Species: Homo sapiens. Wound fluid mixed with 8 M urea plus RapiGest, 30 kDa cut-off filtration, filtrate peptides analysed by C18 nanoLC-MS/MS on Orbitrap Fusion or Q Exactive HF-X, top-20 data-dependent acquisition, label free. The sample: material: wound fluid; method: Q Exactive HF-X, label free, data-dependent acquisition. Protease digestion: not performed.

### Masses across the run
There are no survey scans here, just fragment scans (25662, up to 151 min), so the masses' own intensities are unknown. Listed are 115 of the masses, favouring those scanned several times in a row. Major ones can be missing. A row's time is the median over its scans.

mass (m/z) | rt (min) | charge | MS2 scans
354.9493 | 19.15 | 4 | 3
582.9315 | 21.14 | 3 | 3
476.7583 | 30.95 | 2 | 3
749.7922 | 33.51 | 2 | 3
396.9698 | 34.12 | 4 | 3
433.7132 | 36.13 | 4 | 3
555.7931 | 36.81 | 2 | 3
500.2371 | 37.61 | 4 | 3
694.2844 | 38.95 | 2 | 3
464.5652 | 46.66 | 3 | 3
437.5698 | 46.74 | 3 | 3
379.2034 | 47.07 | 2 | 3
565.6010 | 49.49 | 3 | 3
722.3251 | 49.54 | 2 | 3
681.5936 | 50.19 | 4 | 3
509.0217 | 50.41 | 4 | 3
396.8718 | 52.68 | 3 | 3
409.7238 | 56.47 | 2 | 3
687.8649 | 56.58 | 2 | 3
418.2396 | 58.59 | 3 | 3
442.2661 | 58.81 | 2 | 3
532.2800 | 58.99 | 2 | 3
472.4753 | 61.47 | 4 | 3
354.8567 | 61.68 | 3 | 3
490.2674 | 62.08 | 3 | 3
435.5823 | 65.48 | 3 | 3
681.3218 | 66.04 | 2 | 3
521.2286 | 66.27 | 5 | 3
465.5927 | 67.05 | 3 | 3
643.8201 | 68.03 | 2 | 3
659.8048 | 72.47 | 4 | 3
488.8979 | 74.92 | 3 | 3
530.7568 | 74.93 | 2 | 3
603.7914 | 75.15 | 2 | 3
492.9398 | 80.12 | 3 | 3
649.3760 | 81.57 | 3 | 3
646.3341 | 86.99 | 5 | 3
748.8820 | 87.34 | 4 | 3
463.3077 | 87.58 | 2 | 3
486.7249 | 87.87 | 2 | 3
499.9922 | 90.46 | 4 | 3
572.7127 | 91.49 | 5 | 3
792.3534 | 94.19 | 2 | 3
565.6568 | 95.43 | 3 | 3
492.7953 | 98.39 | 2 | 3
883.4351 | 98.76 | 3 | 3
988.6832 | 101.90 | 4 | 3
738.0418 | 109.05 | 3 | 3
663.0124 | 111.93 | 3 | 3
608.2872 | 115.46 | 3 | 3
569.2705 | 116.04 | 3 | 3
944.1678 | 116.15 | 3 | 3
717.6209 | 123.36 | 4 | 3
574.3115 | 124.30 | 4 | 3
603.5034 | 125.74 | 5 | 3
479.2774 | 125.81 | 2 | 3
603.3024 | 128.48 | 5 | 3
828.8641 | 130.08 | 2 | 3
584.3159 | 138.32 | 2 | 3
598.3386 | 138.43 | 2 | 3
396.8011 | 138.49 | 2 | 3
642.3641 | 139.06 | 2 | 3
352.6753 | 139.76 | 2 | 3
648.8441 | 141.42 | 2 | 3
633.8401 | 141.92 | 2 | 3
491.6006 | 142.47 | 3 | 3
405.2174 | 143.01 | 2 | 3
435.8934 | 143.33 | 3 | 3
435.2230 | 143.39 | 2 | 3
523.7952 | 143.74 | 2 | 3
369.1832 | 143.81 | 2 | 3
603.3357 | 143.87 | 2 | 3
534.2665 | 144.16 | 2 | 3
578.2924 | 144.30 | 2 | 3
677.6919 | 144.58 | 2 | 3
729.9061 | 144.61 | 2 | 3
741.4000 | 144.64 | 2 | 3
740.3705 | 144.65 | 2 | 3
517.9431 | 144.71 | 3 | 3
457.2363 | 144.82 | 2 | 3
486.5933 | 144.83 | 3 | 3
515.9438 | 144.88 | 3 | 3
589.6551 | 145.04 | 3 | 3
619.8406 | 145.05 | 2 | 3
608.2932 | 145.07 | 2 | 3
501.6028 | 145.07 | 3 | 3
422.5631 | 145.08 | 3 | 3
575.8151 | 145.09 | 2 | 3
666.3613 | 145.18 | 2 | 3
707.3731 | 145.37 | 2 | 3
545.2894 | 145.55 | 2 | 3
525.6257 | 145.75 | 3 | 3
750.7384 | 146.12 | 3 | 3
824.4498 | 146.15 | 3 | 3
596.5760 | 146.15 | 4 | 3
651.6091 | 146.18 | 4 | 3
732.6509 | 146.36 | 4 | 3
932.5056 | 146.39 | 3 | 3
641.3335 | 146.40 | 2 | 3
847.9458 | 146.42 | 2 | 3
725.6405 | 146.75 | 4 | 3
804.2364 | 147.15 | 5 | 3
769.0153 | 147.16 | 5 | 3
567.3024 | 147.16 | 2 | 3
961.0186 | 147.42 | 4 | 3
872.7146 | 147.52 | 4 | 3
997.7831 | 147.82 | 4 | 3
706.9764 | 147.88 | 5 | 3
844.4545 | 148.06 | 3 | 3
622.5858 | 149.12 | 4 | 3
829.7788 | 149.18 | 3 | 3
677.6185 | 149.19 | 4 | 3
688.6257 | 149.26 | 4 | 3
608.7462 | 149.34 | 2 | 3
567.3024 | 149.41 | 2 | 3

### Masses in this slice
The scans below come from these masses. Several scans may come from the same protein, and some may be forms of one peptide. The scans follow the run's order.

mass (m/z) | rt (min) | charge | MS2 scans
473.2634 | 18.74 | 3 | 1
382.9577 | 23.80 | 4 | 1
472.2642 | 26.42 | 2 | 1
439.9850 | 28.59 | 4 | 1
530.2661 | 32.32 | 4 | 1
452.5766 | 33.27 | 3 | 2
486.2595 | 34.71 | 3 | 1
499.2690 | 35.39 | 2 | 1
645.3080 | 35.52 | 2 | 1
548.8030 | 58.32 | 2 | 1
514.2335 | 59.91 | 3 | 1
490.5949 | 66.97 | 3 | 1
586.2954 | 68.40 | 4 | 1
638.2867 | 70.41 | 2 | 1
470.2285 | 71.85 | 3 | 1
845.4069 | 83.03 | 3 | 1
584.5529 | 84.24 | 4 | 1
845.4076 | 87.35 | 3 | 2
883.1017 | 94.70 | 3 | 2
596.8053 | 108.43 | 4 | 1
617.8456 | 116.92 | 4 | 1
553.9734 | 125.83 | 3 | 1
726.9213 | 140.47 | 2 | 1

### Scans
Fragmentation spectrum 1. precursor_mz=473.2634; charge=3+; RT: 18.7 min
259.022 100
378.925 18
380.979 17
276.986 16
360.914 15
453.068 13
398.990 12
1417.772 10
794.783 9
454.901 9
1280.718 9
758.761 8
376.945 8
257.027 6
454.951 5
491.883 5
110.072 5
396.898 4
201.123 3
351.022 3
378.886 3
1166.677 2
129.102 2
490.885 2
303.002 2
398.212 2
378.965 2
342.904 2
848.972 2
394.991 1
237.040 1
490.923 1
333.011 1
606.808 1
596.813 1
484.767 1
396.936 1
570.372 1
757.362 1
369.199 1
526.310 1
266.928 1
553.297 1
Matched peaks:
p	1417.772
y11	1280.718
immonium H	110.072
y10	1166.677
y5	570.372
Candidates, best first:
#1 HNNRPTQPLKGR	probable, 90%

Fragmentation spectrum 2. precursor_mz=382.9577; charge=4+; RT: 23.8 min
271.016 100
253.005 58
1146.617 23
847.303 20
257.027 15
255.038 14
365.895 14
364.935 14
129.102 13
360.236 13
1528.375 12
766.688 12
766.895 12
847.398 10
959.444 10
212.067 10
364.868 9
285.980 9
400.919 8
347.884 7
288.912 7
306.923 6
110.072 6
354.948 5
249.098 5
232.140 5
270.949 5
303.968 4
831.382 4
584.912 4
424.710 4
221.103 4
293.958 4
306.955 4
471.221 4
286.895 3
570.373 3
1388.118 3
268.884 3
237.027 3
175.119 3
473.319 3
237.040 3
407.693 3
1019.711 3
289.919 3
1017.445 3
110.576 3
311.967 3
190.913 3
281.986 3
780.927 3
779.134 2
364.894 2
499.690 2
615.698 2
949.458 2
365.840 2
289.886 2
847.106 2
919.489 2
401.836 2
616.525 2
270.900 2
Matched peaks:
y3	360.236
b8	959.444
immonium H	110.072
b2	249.098
y2	232.140
b7	831.382
a2	221.103
b8-H2O 2+	471.221
y5	570.373
y1	175.119
y4	473.319
Candidates, best first:
#1 [Gln->pyro-Glu]-QHNNRPTQPLKGR	probable, 90%

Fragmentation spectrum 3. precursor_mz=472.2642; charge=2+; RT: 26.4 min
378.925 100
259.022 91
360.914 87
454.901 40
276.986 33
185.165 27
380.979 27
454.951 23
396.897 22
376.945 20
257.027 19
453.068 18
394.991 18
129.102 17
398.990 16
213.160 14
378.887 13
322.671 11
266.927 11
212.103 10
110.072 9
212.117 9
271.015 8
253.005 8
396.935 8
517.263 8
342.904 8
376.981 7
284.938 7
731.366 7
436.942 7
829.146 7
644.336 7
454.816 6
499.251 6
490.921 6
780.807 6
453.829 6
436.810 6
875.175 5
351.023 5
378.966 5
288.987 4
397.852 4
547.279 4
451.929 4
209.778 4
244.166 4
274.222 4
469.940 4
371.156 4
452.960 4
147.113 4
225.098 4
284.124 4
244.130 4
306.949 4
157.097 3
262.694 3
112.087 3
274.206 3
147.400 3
Matched peaks:
a2	185.165
b2	213.160
y10	731.366
y9	644.336
Candidates, best first:
#1 LVSGLGLGGGGG	uncertain, 60%

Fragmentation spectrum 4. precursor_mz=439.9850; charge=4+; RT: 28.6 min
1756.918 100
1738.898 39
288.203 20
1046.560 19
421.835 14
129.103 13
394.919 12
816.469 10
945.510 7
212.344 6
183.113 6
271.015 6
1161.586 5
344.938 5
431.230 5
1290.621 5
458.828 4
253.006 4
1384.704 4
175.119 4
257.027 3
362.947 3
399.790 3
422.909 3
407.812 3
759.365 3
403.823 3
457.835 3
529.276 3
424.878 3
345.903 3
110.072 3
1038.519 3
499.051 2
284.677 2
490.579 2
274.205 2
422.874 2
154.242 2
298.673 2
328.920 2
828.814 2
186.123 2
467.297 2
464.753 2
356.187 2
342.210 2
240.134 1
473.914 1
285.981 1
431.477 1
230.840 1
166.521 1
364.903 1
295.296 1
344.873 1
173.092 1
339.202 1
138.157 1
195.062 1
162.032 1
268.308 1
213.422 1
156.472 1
Matched peaks:
p	1756.918
y2	288.203
y8	1046.560
y6	816.469
y7	945.510
a2	183.113
y9	1161.586
y10	1290.621
y1	175.119
int. KERD	529.276
b12 3+	490.579
b5 2+	298.673
b4	467.297
b6 2+	356.187
b3	339.202
Candidates, best first:
#1 [Gln->pyro-Glu]-QVKKEDTEKERDLR	secure, 99%

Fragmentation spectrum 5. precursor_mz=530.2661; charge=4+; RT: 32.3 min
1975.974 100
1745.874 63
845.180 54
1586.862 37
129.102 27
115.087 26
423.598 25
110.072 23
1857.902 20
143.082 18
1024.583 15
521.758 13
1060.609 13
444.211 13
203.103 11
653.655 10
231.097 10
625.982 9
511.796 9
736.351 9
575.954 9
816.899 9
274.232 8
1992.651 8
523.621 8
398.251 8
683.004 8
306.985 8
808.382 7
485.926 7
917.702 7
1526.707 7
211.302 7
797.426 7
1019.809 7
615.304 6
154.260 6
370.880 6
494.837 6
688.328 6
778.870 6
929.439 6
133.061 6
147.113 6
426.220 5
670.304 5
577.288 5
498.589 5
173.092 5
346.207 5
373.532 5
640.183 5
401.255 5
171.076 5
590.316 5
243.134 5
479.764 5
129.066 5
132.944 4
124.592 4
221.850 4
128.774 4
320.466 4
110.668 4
Matched peaks:
y16	1975.974
y14	1745.874
a2	115.087
b16	1857.902
b2	143.082
y13 2+	816.899
y17 3+	683.004
y13-NH3 2+	808.382
b6	615.304
y11 2+	688.328
y15-NH3 2+	929.439
y1	133.061
b15 3+	577.288
Candidates, best first:
#1 AATELEKEESRREAEKQN	secure, 99%

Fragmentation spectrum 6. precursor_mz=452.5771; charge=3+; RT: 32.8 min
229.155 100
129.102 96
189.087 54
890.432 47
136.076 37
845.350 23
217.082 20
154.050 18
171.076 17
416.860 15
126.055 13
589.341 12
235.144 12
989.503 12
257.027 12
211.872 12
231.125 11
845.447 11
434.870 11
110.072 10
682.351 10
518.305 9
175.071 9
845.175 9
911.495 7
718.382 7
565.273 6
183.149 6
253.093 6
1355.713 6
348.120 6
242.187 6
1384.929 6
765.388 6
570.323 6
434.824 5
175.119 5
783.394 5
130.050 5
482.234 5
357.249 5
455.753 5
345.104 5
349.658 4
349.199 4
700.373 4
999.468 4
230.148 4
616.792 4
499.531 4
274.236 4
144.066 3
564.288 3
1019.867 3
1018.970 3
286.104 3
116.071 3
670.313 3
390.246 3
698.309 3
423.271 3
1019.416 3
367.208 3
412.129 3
Matched peaks:
y2	229.155
a2	189.087
b2	217.082
immonium H	110.072
b5-H2O	565.273
p	1355.713
y10 2+	570.323
int. TKHD	482.234
y3	357.249
y8 2+	455.753
b6 2+	349.658
int. TKH-H2O	349.199
b9	999.468
b10 2+	564.288
a6	670.313
b6	698.309
int. TKH	367.208
Candidates, best first:
#1 SETKHDTSLKPI	probable, 90%

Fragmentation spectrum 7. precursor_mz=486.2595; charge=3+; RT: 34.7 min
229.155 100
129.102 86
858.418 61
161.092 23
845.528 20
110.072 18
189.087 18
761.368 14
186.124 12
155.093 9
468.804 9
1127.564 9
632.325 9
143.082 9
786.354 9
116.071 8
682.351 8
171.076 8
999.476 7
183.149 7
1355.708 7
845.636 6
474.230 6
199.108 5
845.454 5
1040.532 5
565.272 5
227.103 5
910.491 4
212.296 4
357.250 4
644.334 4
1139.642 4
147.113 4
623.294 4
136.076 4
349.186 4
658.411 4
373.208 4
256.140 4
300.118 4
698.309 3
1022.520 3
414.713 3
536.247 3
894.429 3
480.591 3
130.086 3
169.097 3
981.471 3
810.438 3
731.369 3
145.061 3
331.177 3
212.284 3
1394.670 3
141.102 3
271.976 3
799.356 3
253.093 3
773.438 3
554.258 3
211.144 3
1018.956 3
Against scan 6, this peptide measures about 101.05 Da heavier. The peaks in common include that scan's y2 and y3. Moved by the same mass: scan 6's b6 to 799.356 (b7 here).
Matched peaks:
y2	229.155
a2	161.092
immonium H	110.072
b2	189.087
b2-H2O	171.076
y12	1355.708
y8	910.491
y3	357.250
y10	1139.642
y6	658.411
b3-H2O	300.118
p-NH3 3+	480.591
b7	799.356
y7	773.438
y2-H2O	211.144
Candidates, best first:
#1 TSETKHDTSLKPI	secure, 99%

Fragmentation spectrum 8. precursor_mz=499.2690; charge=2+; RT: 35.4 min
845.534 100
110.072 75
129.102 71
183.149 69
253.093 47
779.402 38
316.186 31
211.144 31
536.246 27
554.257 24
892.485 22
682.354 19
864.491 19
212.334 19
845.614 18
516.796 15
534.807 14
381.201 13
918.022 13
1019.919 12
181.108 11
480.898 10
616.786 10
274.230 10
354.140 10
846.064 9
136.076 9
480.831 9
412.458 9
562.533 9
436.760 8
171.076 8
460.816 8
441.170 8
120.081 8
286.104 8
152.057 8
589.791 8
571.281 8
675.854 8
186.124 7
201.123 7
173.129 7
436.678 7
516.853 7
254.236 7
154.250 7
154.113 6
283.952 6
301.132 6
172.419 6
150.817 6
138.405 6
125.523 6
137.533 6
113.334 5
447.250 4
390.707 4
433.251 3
Matched peaks:
immonium H	110.072
b2	253.093
b7	779.402
y3	316.186
b5-H2O	536.246
b5	554.257
b8	892.485
b6	682.354
a8	864.491
b7-H2O 2+	381.201
b3	354.140
b4	441.170
y2-H2O	201.123
Candidates, best first:
#1 HDTSLKPIS	probable, 95%

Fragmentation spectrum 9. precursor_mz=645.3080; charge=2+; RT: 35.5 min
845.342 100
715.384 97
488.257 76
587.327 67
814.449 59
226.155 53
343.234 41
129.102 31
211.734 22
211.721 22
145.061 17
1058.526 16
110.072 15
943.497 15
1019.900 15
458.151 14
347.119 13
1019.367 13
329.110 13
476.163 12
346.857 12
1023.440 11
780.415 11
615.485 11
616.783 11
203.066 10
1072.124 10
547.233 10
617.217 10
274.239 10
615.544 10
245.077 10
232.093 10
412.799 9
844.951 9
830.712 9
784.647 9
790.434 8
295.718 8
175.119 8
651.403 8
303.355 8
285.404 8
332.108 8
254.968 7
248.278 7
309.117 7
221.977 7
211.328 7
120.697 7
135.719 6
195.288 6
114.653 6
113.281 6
Matched peaks:
y6	715.384
y4	488.257
y5	587.327
y7	814.449
b2	145.061
y9	1058.526
y8	943.497
b5-H2O	458.151
b4	347.119
b4-H2O	329.110
b5	476.163
int. SD	203.066
int. DE	245.077
b3	232.093
y1	175.119
int. SDE	332.108
Candidates, best first:
#1 SGSDEVQVGQQR	secure, 99%

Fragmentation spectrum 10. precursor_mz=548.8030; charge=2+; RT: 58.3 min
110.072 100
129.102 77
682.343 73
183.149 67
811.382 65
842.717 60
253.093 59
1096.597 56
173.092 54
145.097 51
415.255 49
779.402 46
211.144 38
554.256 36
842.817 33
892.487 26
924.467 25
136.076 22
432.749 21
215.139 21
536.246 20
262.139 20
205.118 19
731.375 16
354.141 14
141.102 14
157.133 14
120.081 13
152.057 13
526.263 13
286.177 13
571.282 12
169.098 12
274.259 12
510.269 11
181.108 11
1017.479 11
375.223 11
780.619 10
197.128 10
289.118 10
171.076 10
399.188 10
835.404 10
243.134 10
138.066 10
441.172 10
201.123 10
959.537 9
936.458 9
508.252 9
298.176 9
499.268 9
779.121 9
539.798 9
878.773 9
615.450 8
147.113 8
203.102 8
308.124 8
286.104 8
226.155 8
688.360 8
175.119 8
Compared with scan 8, this peptide measures about 99.07 Da heavier. Shared peaks include that scan's b2, b3, b4, b5, b6, b7 and b8. Shifted by that mass: that scan's y3 to 415.255 (y4 here).
Matched peaks:
immonium H	110.072
b6	682.343
b2	253.093
p	1096.597
y4	415.255
b7	779.402
b5	554.256
b8	892.487
b5-H2O	536.246
y2	205.118
b3	354.141
a5	526.263
b4	441.172
y9	959.537
int. PIS	298.176
p-H2O 2+	539.798
Candidates, best first:
#1 HDTSLKPISV	secure, 99%

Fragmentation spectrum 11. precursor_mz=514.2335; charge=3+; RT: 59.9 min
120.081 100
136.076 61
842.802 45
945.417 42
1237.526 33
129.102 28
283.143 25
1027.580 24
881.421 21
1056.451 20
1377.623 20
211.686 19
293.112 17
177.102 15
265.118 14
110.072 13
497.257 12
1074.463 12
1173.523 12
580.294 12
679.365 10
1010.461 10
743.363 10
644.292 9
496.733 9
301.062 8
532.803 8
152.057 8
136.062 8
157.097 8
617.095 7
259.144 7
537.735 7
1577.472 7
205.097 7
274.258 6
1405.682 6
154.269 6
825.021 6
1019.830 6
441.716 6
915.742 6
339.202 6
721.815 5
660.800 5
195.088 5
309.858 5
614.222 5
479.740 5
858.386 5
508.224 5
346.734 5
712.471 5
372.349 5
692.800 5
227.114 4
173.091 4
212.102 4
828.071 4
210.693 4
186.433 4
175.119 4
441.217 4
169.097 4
Matched peaks:
immonium F	120.081
immonium Y	136.076
y9	945.417
y11	1237.526
a2	129.102
y9-CH4SO	881.421
y10-H2O	1056.451
y13-CH4SO	1377.623
int. YE	293.112
int. GF-CO	177.102
int. YE-CO	265.118
immonium H	110.072
y5	497.257
y10	1074.463
y11-CH4SO	1173.523
y6-CH4SO	580.294
y7-CH4SO	679.365
y10-CH4SO	1010.461
y7	743.363
y6	644.292
b2	157.097
y10 2+	537.735
int. GF	205.097
y12-CH4SO 2+	660.800
int. GH	195.088
y8	858.386
p-H2O 3+	508.224
y12 2+	692.800
y2	227.114
Candidates, best first:
#1 VGFYESDVM[Oxidation]GRGHA	secure, 99%

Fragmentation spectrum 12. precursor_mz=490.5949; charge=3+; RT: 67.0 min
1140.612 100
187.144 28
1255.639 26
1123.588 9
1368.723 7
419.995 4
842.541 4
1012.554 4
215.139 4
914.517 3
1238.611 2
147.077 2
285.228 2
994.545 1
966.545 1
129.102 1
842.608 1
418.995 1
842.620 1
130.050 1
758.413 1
Matched peaks:
y10	1140.612
a2	187.144
y11	1255.639
y10-NH3	1123.588
y12	1368.723
b2	215.139
y8	914.517
y11-NH3	1238.611
y1	147.077
y1-NH3	130.050
y7	758.413
Candidates, best first:
#1 TLDPERLGREGVQ	secure, 99%

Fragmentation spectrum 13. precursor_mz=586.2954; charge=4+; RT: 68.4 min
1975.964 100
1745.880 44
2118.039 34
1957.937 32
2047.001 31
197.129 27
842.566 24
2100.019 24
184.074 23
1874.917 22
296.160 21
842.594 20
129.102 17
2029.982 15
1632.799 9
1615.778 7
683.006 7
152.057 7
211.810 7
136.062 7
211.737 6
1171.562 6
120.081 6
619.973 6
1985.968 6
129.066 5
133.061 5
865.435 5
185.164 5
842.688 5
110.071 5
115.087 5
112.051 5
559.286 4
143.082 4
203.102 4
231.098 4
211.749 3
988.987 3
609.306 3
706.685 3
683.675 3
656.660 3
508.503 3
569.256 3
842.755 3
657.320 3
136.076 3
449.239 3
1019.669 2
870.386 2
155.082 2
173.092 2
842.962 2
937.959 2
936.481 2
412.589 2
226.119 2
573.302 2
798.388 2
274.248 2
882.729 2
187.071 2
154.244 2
Against scan 5, this peptide measures about 224.12 Da heavier. Shared peaks include that scan's y1, y14, y16 and y17 3+.
Matched peaks:
y16	1975.964
y14	1745.880
y18	2118.039
y17	2047.001
a2	197.129
y18-H2O	2100.019
y15	1874.917
b3	296.160
y17-NH3	2029.982
y13	1632.799
y13-NH3	1615.778
y17 3+	683.006
y1	133.061
int. AA-CO	115.087
y9 2+	559.286
int. AA	143.082
int. TE-CO	203.102
int. TE	231.098
y18 3+	706.685
int. AT-H2O	155.082
int. AT	173.092
y15 2+	937.959
Candidates, best first:
#1 [Gln->pyro-Glu]-QIAATELEKEESRREAEKQN	probable, 90%

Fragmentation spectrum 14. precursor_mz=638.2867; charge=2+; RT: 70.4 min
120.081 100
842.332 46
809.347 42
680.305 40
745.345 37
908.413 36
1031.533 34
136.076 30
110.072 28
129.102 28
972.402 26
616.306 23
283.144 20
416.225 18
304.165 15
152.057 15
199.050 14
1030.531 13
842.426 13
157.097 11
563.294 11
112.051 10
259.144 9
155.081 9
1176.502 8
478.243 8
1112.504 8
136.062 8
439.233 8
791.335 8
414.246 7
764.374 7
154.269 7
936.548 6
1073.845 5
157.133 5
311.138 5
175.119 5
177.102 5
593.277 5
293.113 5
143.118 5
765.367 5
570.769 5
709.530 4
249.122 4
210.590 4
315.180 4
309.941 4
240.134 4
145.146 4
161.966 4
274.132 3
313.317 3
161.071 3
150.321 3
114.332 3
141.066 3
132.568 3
Relative to scan 11, this peptide measures about 265.12 Da lighter. The peaks in common include that scan's b2. Shifted by that mass: scan 11's y7 to 478.243 (y4 here), y8 to 593.277 (y5 here), y9 to 680.305 (y6 here), y10 to 809.347 (y7 here), y11 to 972.402 (y8 here).
Matched peaks:
immonium F	120.081
y7	809.347
y6	680.305
y7-CH4SO	745.345
y8-CH4SO	908.413
immonium Y	136.076
a2	129.102
y8	972.402
y6-CH4SO	616.306
int. FY-CO	283.144
b3	304.165
b2	157.097
y10	1176.502
y4	478.243
y10-CH4SO	1112.504
y7-H2O	791.335
y4-CH4SO	414.246
int. FY	311.138
y1	175.119
y5	593.277
int. YE	293.113
y3-CH4SO	315.180
Candidates, best first:
#1 VGFYESDVM[Oxidation]GR	secure, 99%

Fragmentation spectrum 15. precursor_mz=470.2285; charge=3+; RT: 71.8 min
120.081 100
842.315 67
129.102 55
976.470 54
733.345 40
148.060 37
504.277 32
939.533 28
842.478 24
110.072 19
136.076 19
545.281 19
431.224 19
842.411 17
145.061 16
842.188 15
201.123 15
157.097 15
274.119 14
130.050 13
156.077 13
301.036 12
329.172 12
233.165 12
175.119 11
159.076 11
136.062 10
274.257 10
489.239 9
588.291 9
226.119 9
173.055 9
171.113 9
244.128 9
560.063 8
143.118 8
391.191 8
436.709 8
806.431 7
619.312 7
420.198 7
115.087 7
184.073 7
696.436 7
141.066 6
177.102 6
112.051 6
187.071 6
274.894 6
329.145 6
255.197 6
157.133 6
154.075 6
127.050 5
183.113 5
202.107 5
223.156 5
Matched peaks:
immonium F	120.081
y8	976.470
y6	733.345
y4	504.277
y9 2+	545.281
y7 2+	431.224
a2	145.061
b2	173.055
y4-NH3 2+	244.128
y3	391.191
y5	619.312
Candidates, best first:
#1 DGFIDKNDLRDT	secure, 99%

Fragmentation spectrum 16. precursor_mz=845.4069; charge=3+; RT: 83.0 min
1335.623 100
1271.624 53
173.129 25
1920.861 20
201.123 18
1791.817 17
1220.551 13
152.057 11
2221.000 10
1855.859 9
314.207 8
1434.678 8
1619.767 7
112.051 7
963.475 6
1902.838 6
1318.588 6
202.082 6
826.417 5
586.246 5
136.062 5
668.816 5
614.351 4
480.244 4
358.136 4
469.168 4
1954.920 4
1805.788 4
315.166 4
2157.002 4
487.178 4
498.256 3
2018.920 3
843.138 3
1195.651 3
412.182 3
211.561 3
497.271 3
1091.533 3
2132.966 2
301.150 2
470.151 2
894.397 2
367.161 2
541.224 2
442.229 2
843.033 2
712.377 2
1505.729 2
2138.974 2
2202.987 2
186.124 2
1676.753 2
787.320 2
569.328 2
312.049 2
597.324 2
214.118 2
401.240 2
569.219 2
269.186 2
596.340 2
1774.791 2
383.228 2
Matched peaks:
y11	1335.623
y11-CH4SO	1271.624
a2	173.129
y17	1920.861
b2	201.123
y16	1791.817
y10-H2O	1220.551
y20	2221.000
b3	314.207
y12	1434.678
y14	1619.767
y8	963.475
y17-H2O	1902.838
y11-NH3	1318.588
int. SN	202.082
y7	826.417
b6	614.351
int. GDNA	358.136
int. LSN	315.166
y20-CH4SO	2157.002
b5-NH3	498.256
b5-H2O	497.271
y9	1091.533
int. SNV	301.150
y4	442.229
y6	712.377
y13	1505.729
y20-H2O	2202.987
int. NV-CO	186.124
b6-NH3	597.324
int. NV	214.118
b4	401.240
b6-H2O	596.340
y16-NH3	1774.791
b4-H2O	383.228
Candidates, best first:
#1 SLLSNVEGDNAVPM[Oxidation]QHNNRPTQP	secure, 99%

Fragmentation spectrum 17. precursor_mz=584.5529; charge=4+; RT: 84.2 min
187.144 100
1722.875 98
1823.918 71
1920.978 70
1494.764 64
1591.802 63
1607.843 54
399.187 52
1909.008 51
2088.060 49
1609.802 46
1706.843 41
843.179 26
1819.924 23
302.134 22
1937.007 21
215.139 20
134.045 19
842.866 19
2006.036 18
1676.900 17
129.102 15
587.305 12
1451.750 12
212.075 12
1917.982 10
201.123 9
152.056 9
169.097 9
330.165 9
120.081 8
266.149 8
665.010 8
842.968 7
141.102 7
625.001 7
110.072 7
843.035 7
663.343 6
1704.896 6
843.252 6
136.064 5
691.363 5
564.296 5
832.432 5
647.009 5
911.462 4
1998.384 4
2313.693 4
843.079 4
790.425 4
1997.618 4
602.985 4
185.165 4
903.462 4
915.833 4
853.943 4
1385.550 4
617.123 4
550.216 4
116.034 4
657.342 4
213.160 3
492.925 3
Matched peaks:
a2	187.144
b16	1823.918
y4	399.187
a17	1909.008
y3	302.134
b17	1937.007
b2	215.139
y1	134.045
y18	2006.036
b13	1451.750
b3	330.165
int. PPA	266.149
b14 2+	790.425
b16-H2O 2+	903.462
y1-H2O	116.034
Candidates, best first:
#1 TLDPERLGREGVQKEDIPPAD	probable, 90%

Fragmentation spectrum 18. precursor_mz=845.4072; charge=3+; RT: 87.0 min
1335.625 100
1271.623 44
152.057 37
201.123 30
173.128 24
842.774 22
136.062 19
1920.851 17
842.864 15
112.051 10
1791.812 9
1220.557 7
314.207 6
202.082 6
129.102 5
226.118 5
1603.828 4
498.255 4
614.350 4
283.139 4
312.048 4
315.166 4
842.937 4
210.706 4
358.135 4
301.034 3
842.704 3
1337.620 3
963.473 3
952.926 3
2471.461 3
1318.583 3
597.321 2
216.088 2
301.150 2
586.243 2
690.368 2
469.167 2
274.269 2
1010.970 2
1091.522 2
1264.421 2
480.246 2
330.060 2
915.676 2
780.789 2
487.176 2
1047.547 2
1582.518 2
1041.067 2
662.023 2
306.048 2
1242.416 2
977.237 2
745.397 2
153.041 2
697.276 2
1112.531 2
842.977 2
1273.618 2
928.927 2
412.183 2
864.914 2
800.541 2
Same precursor as scan 16, but 4 min later. The peaks in common include that scan's b2, b3, b6, y8, y9, y11, y16 and y17.
Matched peaks:
y11	1335.625
y11-CH4SO	1271.623
b2	201.123
a2	173.128
y17	1920.851
y16	1791.812
y10-H2O	1220.557
b3	314.207
int. SN	202.082
y2-H2O	226.118
b5-NH3	498.255
b6	614.350
int. SNV-H2O	283.139
int. LSN	315.166
int. GDNA	358.135
y8	963.473
y11-NH3	1318.583
b6-NH3	597.321
int. SNV	301.150
y9	1091.522
Candidates, best first:
#1 SLLSNVEGDNAVPM[Oxidation]QHNNRPTQP	probable, 90%

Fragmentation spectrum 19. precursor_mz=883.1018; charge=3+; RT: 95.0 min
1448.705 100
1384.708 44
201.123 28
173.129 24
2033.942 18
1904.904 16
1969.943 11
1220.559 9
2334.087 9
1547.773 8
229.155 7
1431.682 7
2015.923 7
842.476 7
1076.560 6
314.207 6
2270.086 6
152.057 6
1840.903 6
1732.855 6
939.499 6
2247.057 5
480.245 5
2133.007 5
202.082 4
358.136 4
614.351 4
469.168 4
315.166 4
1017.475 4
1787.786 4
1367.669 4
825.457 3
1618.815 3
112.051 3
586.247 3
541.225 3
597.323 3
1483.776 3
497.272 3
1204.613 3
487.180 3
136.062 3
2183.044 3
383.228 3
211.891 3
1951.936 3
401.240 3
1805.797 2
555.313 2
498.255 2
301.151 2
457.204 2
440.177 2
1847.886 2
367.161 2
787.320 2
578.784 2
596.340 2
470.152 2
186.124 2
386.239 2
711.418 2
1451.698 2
Relative to scan 18, this peptide measures about 113.08 Da heavier. Shared peaks include scan 18's b2, b3 and b6. Moved by the same mass: that scan's y8 to 1076.560 (y9 here), y9 to 1204.613 (y10 here), y11 to 1448.705 (y12 here), y16 to 1904.904 (y17 here), y17 to 2033.942 (y18 here).
Matched peaks:
y12	1448.705
y12-CH4SO	1384.708
b2	201.123
a2	173.129
y18	2033.942
y17	1904.904
y18-CH4SO	1969.943
y21	2334.087
y13	1547.773
y2	229.155
y12-NH3	1431.682
y18-H2O	2015.923
y9	1076.560
b3	314.207
y21-CH4SO	2270.086
y17-CH4SO	1840.903
y15	1732.855
y8	939.499
y20	2247.057
y19	2133.007
int. SN	202.082
int. GDNA	358.136
b6	614.351
int. LSN	315.166
y18 2+	1017.475
y7	825.457
y14	1618.815
b6-NH3	597.323
y13-CH4SO	1483.776
b5-H2O	497.272
y10	1204.613
b4-H2O	383.228
b4	401.240
b17-NH3	1805.797
y5	555.313
b5-NH3	498.255
int. SNV	301.151
y16	1847.886
b6-H2O	596.340
y6	711.418
Candidates, best first:
#1 SLLSNVEGDNAVPM[Oxidation]QHNNRPTQPL	secure, 99%

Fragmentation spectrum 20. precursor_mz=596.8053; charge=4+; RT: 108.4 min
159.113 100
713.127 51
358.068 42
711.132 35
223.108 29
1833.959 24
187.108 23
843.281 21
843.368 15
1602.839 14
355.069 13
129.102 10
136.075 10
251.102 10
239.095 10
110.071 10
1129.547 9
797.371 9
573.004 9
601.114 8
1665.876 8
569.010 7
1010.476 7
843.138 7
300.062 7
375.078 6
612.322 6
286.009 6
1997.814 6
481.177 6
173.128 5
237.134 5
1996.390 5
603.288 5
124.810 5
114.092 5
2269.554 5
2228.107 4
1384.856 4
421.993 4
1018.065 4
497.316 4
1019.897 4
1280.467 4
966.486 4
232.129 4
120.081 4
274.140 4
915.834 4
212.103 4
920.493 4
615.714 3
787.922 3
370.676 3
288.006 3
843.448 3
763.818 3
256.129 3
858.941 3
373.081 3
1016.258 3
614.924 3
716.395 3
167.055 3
Matched peaks:
a2	159.113
y17	1833.959
b2	187.108
immonium Y	136.075
immonium H	110.071
y7	797.371
y15	1665.876
y9	1010.476
y5	603.288
y2	232.129
immonium F	120.081
b3	274.140
y6 2+	370.676
b3-H2O	256.129
Candidates, best first:
#1 SVSYNPATAKEIINVGHSFHVN	probable, 90%

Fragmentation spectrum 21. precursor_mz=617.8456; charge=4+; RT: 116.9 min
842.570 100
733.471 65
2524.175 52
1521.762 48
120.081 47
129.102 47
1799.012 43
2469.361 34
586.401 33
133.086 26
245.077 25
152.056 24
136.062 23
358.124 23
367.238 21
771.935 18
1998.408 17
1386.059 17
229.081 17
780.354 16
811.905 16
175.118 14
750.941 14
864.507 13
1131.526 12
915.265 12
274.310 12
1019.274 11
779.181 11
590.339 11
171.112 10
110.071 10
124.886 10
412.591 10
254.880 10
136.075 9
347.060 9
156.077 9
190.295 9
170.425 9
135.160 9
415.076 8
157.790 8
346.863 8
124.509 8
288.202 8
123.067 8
Matched peaks:
y6	733.471
b15	1521.762
immonium F	120.081
y17	1799.012
y5	586.401
b3	358.124
y6 2+	367.238
b2	229.081
b16 2+	811.905
y1	175.118
y14 2+	750.941
y16 2+	864.507
y2	288.202
Candidates, best first:
#1 [Acetyl]-ADEIAKAQVARPGGDTIFGKIIR	secure, 99%

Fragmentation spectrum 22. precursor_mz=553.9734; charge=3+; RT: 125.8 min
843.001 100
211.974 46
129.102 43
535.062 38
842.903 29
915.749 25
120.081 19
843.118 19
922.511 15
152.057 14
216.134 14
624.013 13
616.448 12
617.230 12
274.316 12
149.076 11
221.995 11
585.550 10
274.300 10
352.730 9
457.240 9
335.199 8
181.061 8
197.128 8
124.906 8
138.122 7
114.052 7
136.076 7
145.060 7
Matched peaks: no assignments
Candidates, best first: unassigned

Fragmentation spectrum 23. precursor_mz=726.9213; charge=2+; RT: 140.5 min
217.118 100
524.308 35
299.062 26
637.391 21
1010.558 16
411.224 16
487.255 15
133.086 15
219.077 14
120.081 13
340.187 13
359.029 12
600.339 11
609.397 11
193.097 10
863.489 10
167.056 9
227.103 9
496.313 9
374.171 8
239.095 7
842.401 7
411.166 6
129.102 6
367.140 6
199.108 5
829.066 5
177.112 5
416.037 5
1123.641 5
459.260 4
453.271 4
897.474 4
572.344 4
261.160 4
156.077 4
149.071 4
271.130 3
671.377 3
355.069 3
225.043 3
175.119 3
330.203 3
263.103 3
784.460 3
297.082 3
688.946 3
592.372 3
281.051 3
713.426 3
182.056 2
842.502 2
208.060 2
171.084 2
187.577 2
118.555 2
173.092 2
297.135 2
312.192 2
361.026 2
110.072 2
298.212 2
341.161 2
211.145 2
Matched peaks:
y2	217.118
b5	524.308
b6	637.391
b9	1010.558
int. PEIA	411.224
int. IPEF	487.255
immonium F	120.081
b3	340.187
int. PEFII	600.339
a6	609.397
b8	863.489
int. PE	227.103
a5	496.313
int. PEF	374.171
y2-H2O	199.108
b10	1123.641
b4	453.271
y5-H2O	572.344
int. FI	261.160
y3	330.203
a3	312.192
int. IAI	298.212
b2	211.145
Candidates, best first:
#1 LPEIAIPEFIIPT	secure, 99%

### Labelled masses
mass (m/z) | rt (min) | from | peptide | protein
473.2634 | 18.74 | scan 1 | HNNRPTQPLKGR | CA1
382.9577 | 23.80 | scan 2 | [Gln->pyro-Glu]-QHNNRPTQPLKGR | CA1
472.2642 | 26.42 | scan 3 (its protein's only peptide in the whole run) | LVSGLGLGGGGG (uncertain) | POLD2, if the peptide is right (rests on one peptide)
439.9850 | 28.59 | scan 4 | [Gln->pyro-Glu]-QVKKEDTEKERDLR | TNNI2
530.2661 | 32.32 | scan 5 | AATELEKEESRREAEKQN | TNNI2
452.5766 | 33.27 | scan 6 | SETKHDTSLKPI | CA1
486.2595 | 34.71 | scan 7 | TSETKHDTSLKPI | CA1
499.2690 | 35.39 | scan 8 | HDTSLKPIS | CA1
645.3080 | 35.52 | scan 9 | SGSDEVQVGQQR | C3
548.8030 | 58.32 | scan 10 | HDTSLKPISV | CA1
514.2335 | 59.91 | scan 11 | VGFYESDVM[Oxidation]GRGHA | A2M
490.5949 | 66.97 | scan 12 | TLDPERLGREGVQ | C3
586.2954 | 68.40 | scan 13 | [Gln->pyro-Glu]-QIAATELEKEESRREAEKQN | TNNI2
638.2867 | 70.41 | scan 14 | VGFYESDVM[Oxidation]GR | A2M
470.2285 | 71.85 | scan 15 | DGFIDKNDLRDT | MYL2
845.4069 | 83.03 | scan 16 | SLLSNVEGDNAVPM[Oxidation]QHNNRPTQP | CA1
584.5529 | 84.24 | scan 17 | TLDPERLGREGVQKEDIPPAD | C3
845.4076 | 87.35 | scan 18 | SLLSNVEGDNAVPM[Oxidation]QHNNRPTQP | CA1
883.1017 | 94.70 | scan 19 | SLLSNVEGDNAVPM[Oxidation]QHNNRPTQPL | CA1
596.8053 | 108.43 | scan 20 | SVSYNPATAKEIINVGHSFHVN | CA1
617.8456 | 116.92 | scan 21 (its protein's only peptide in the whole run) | [Acetyl]-ADEIAKAQVARPGGDTIFGKIIR | HINT1 (rests on one peptide)
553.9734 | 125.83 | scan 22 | unknown | -
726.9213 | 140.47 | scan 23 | LPEIAIPEFIIPT | APOB

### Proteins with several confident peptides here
- Scans 1, 2, 6, 7, 8, 10, 16, 18, 19 and 20: 9 peptides of Carbonic anhydrase 1 (CA1, P00915). These scans cover residues 36-70 and 229-255 of its 261 residues.
- Scans 4, 5 and 13: 3 peptides of Troponin I, fast skeletal muscle (TNNI2, P48788). These scans cover residues 24-43 and 143-156 of its 182 residues.
- Scans 9, 12 and 17: 3 peptides of Complement C3 (C3, P01024). These scans cover residues 946-966 and 1571-1582 of its 1663 residues.
- Scans 11 and 14: 2 peptides of Alpha-2-macroglobulin (A2M, P01023). These scans cover residues 705-718 of its 1474 residues.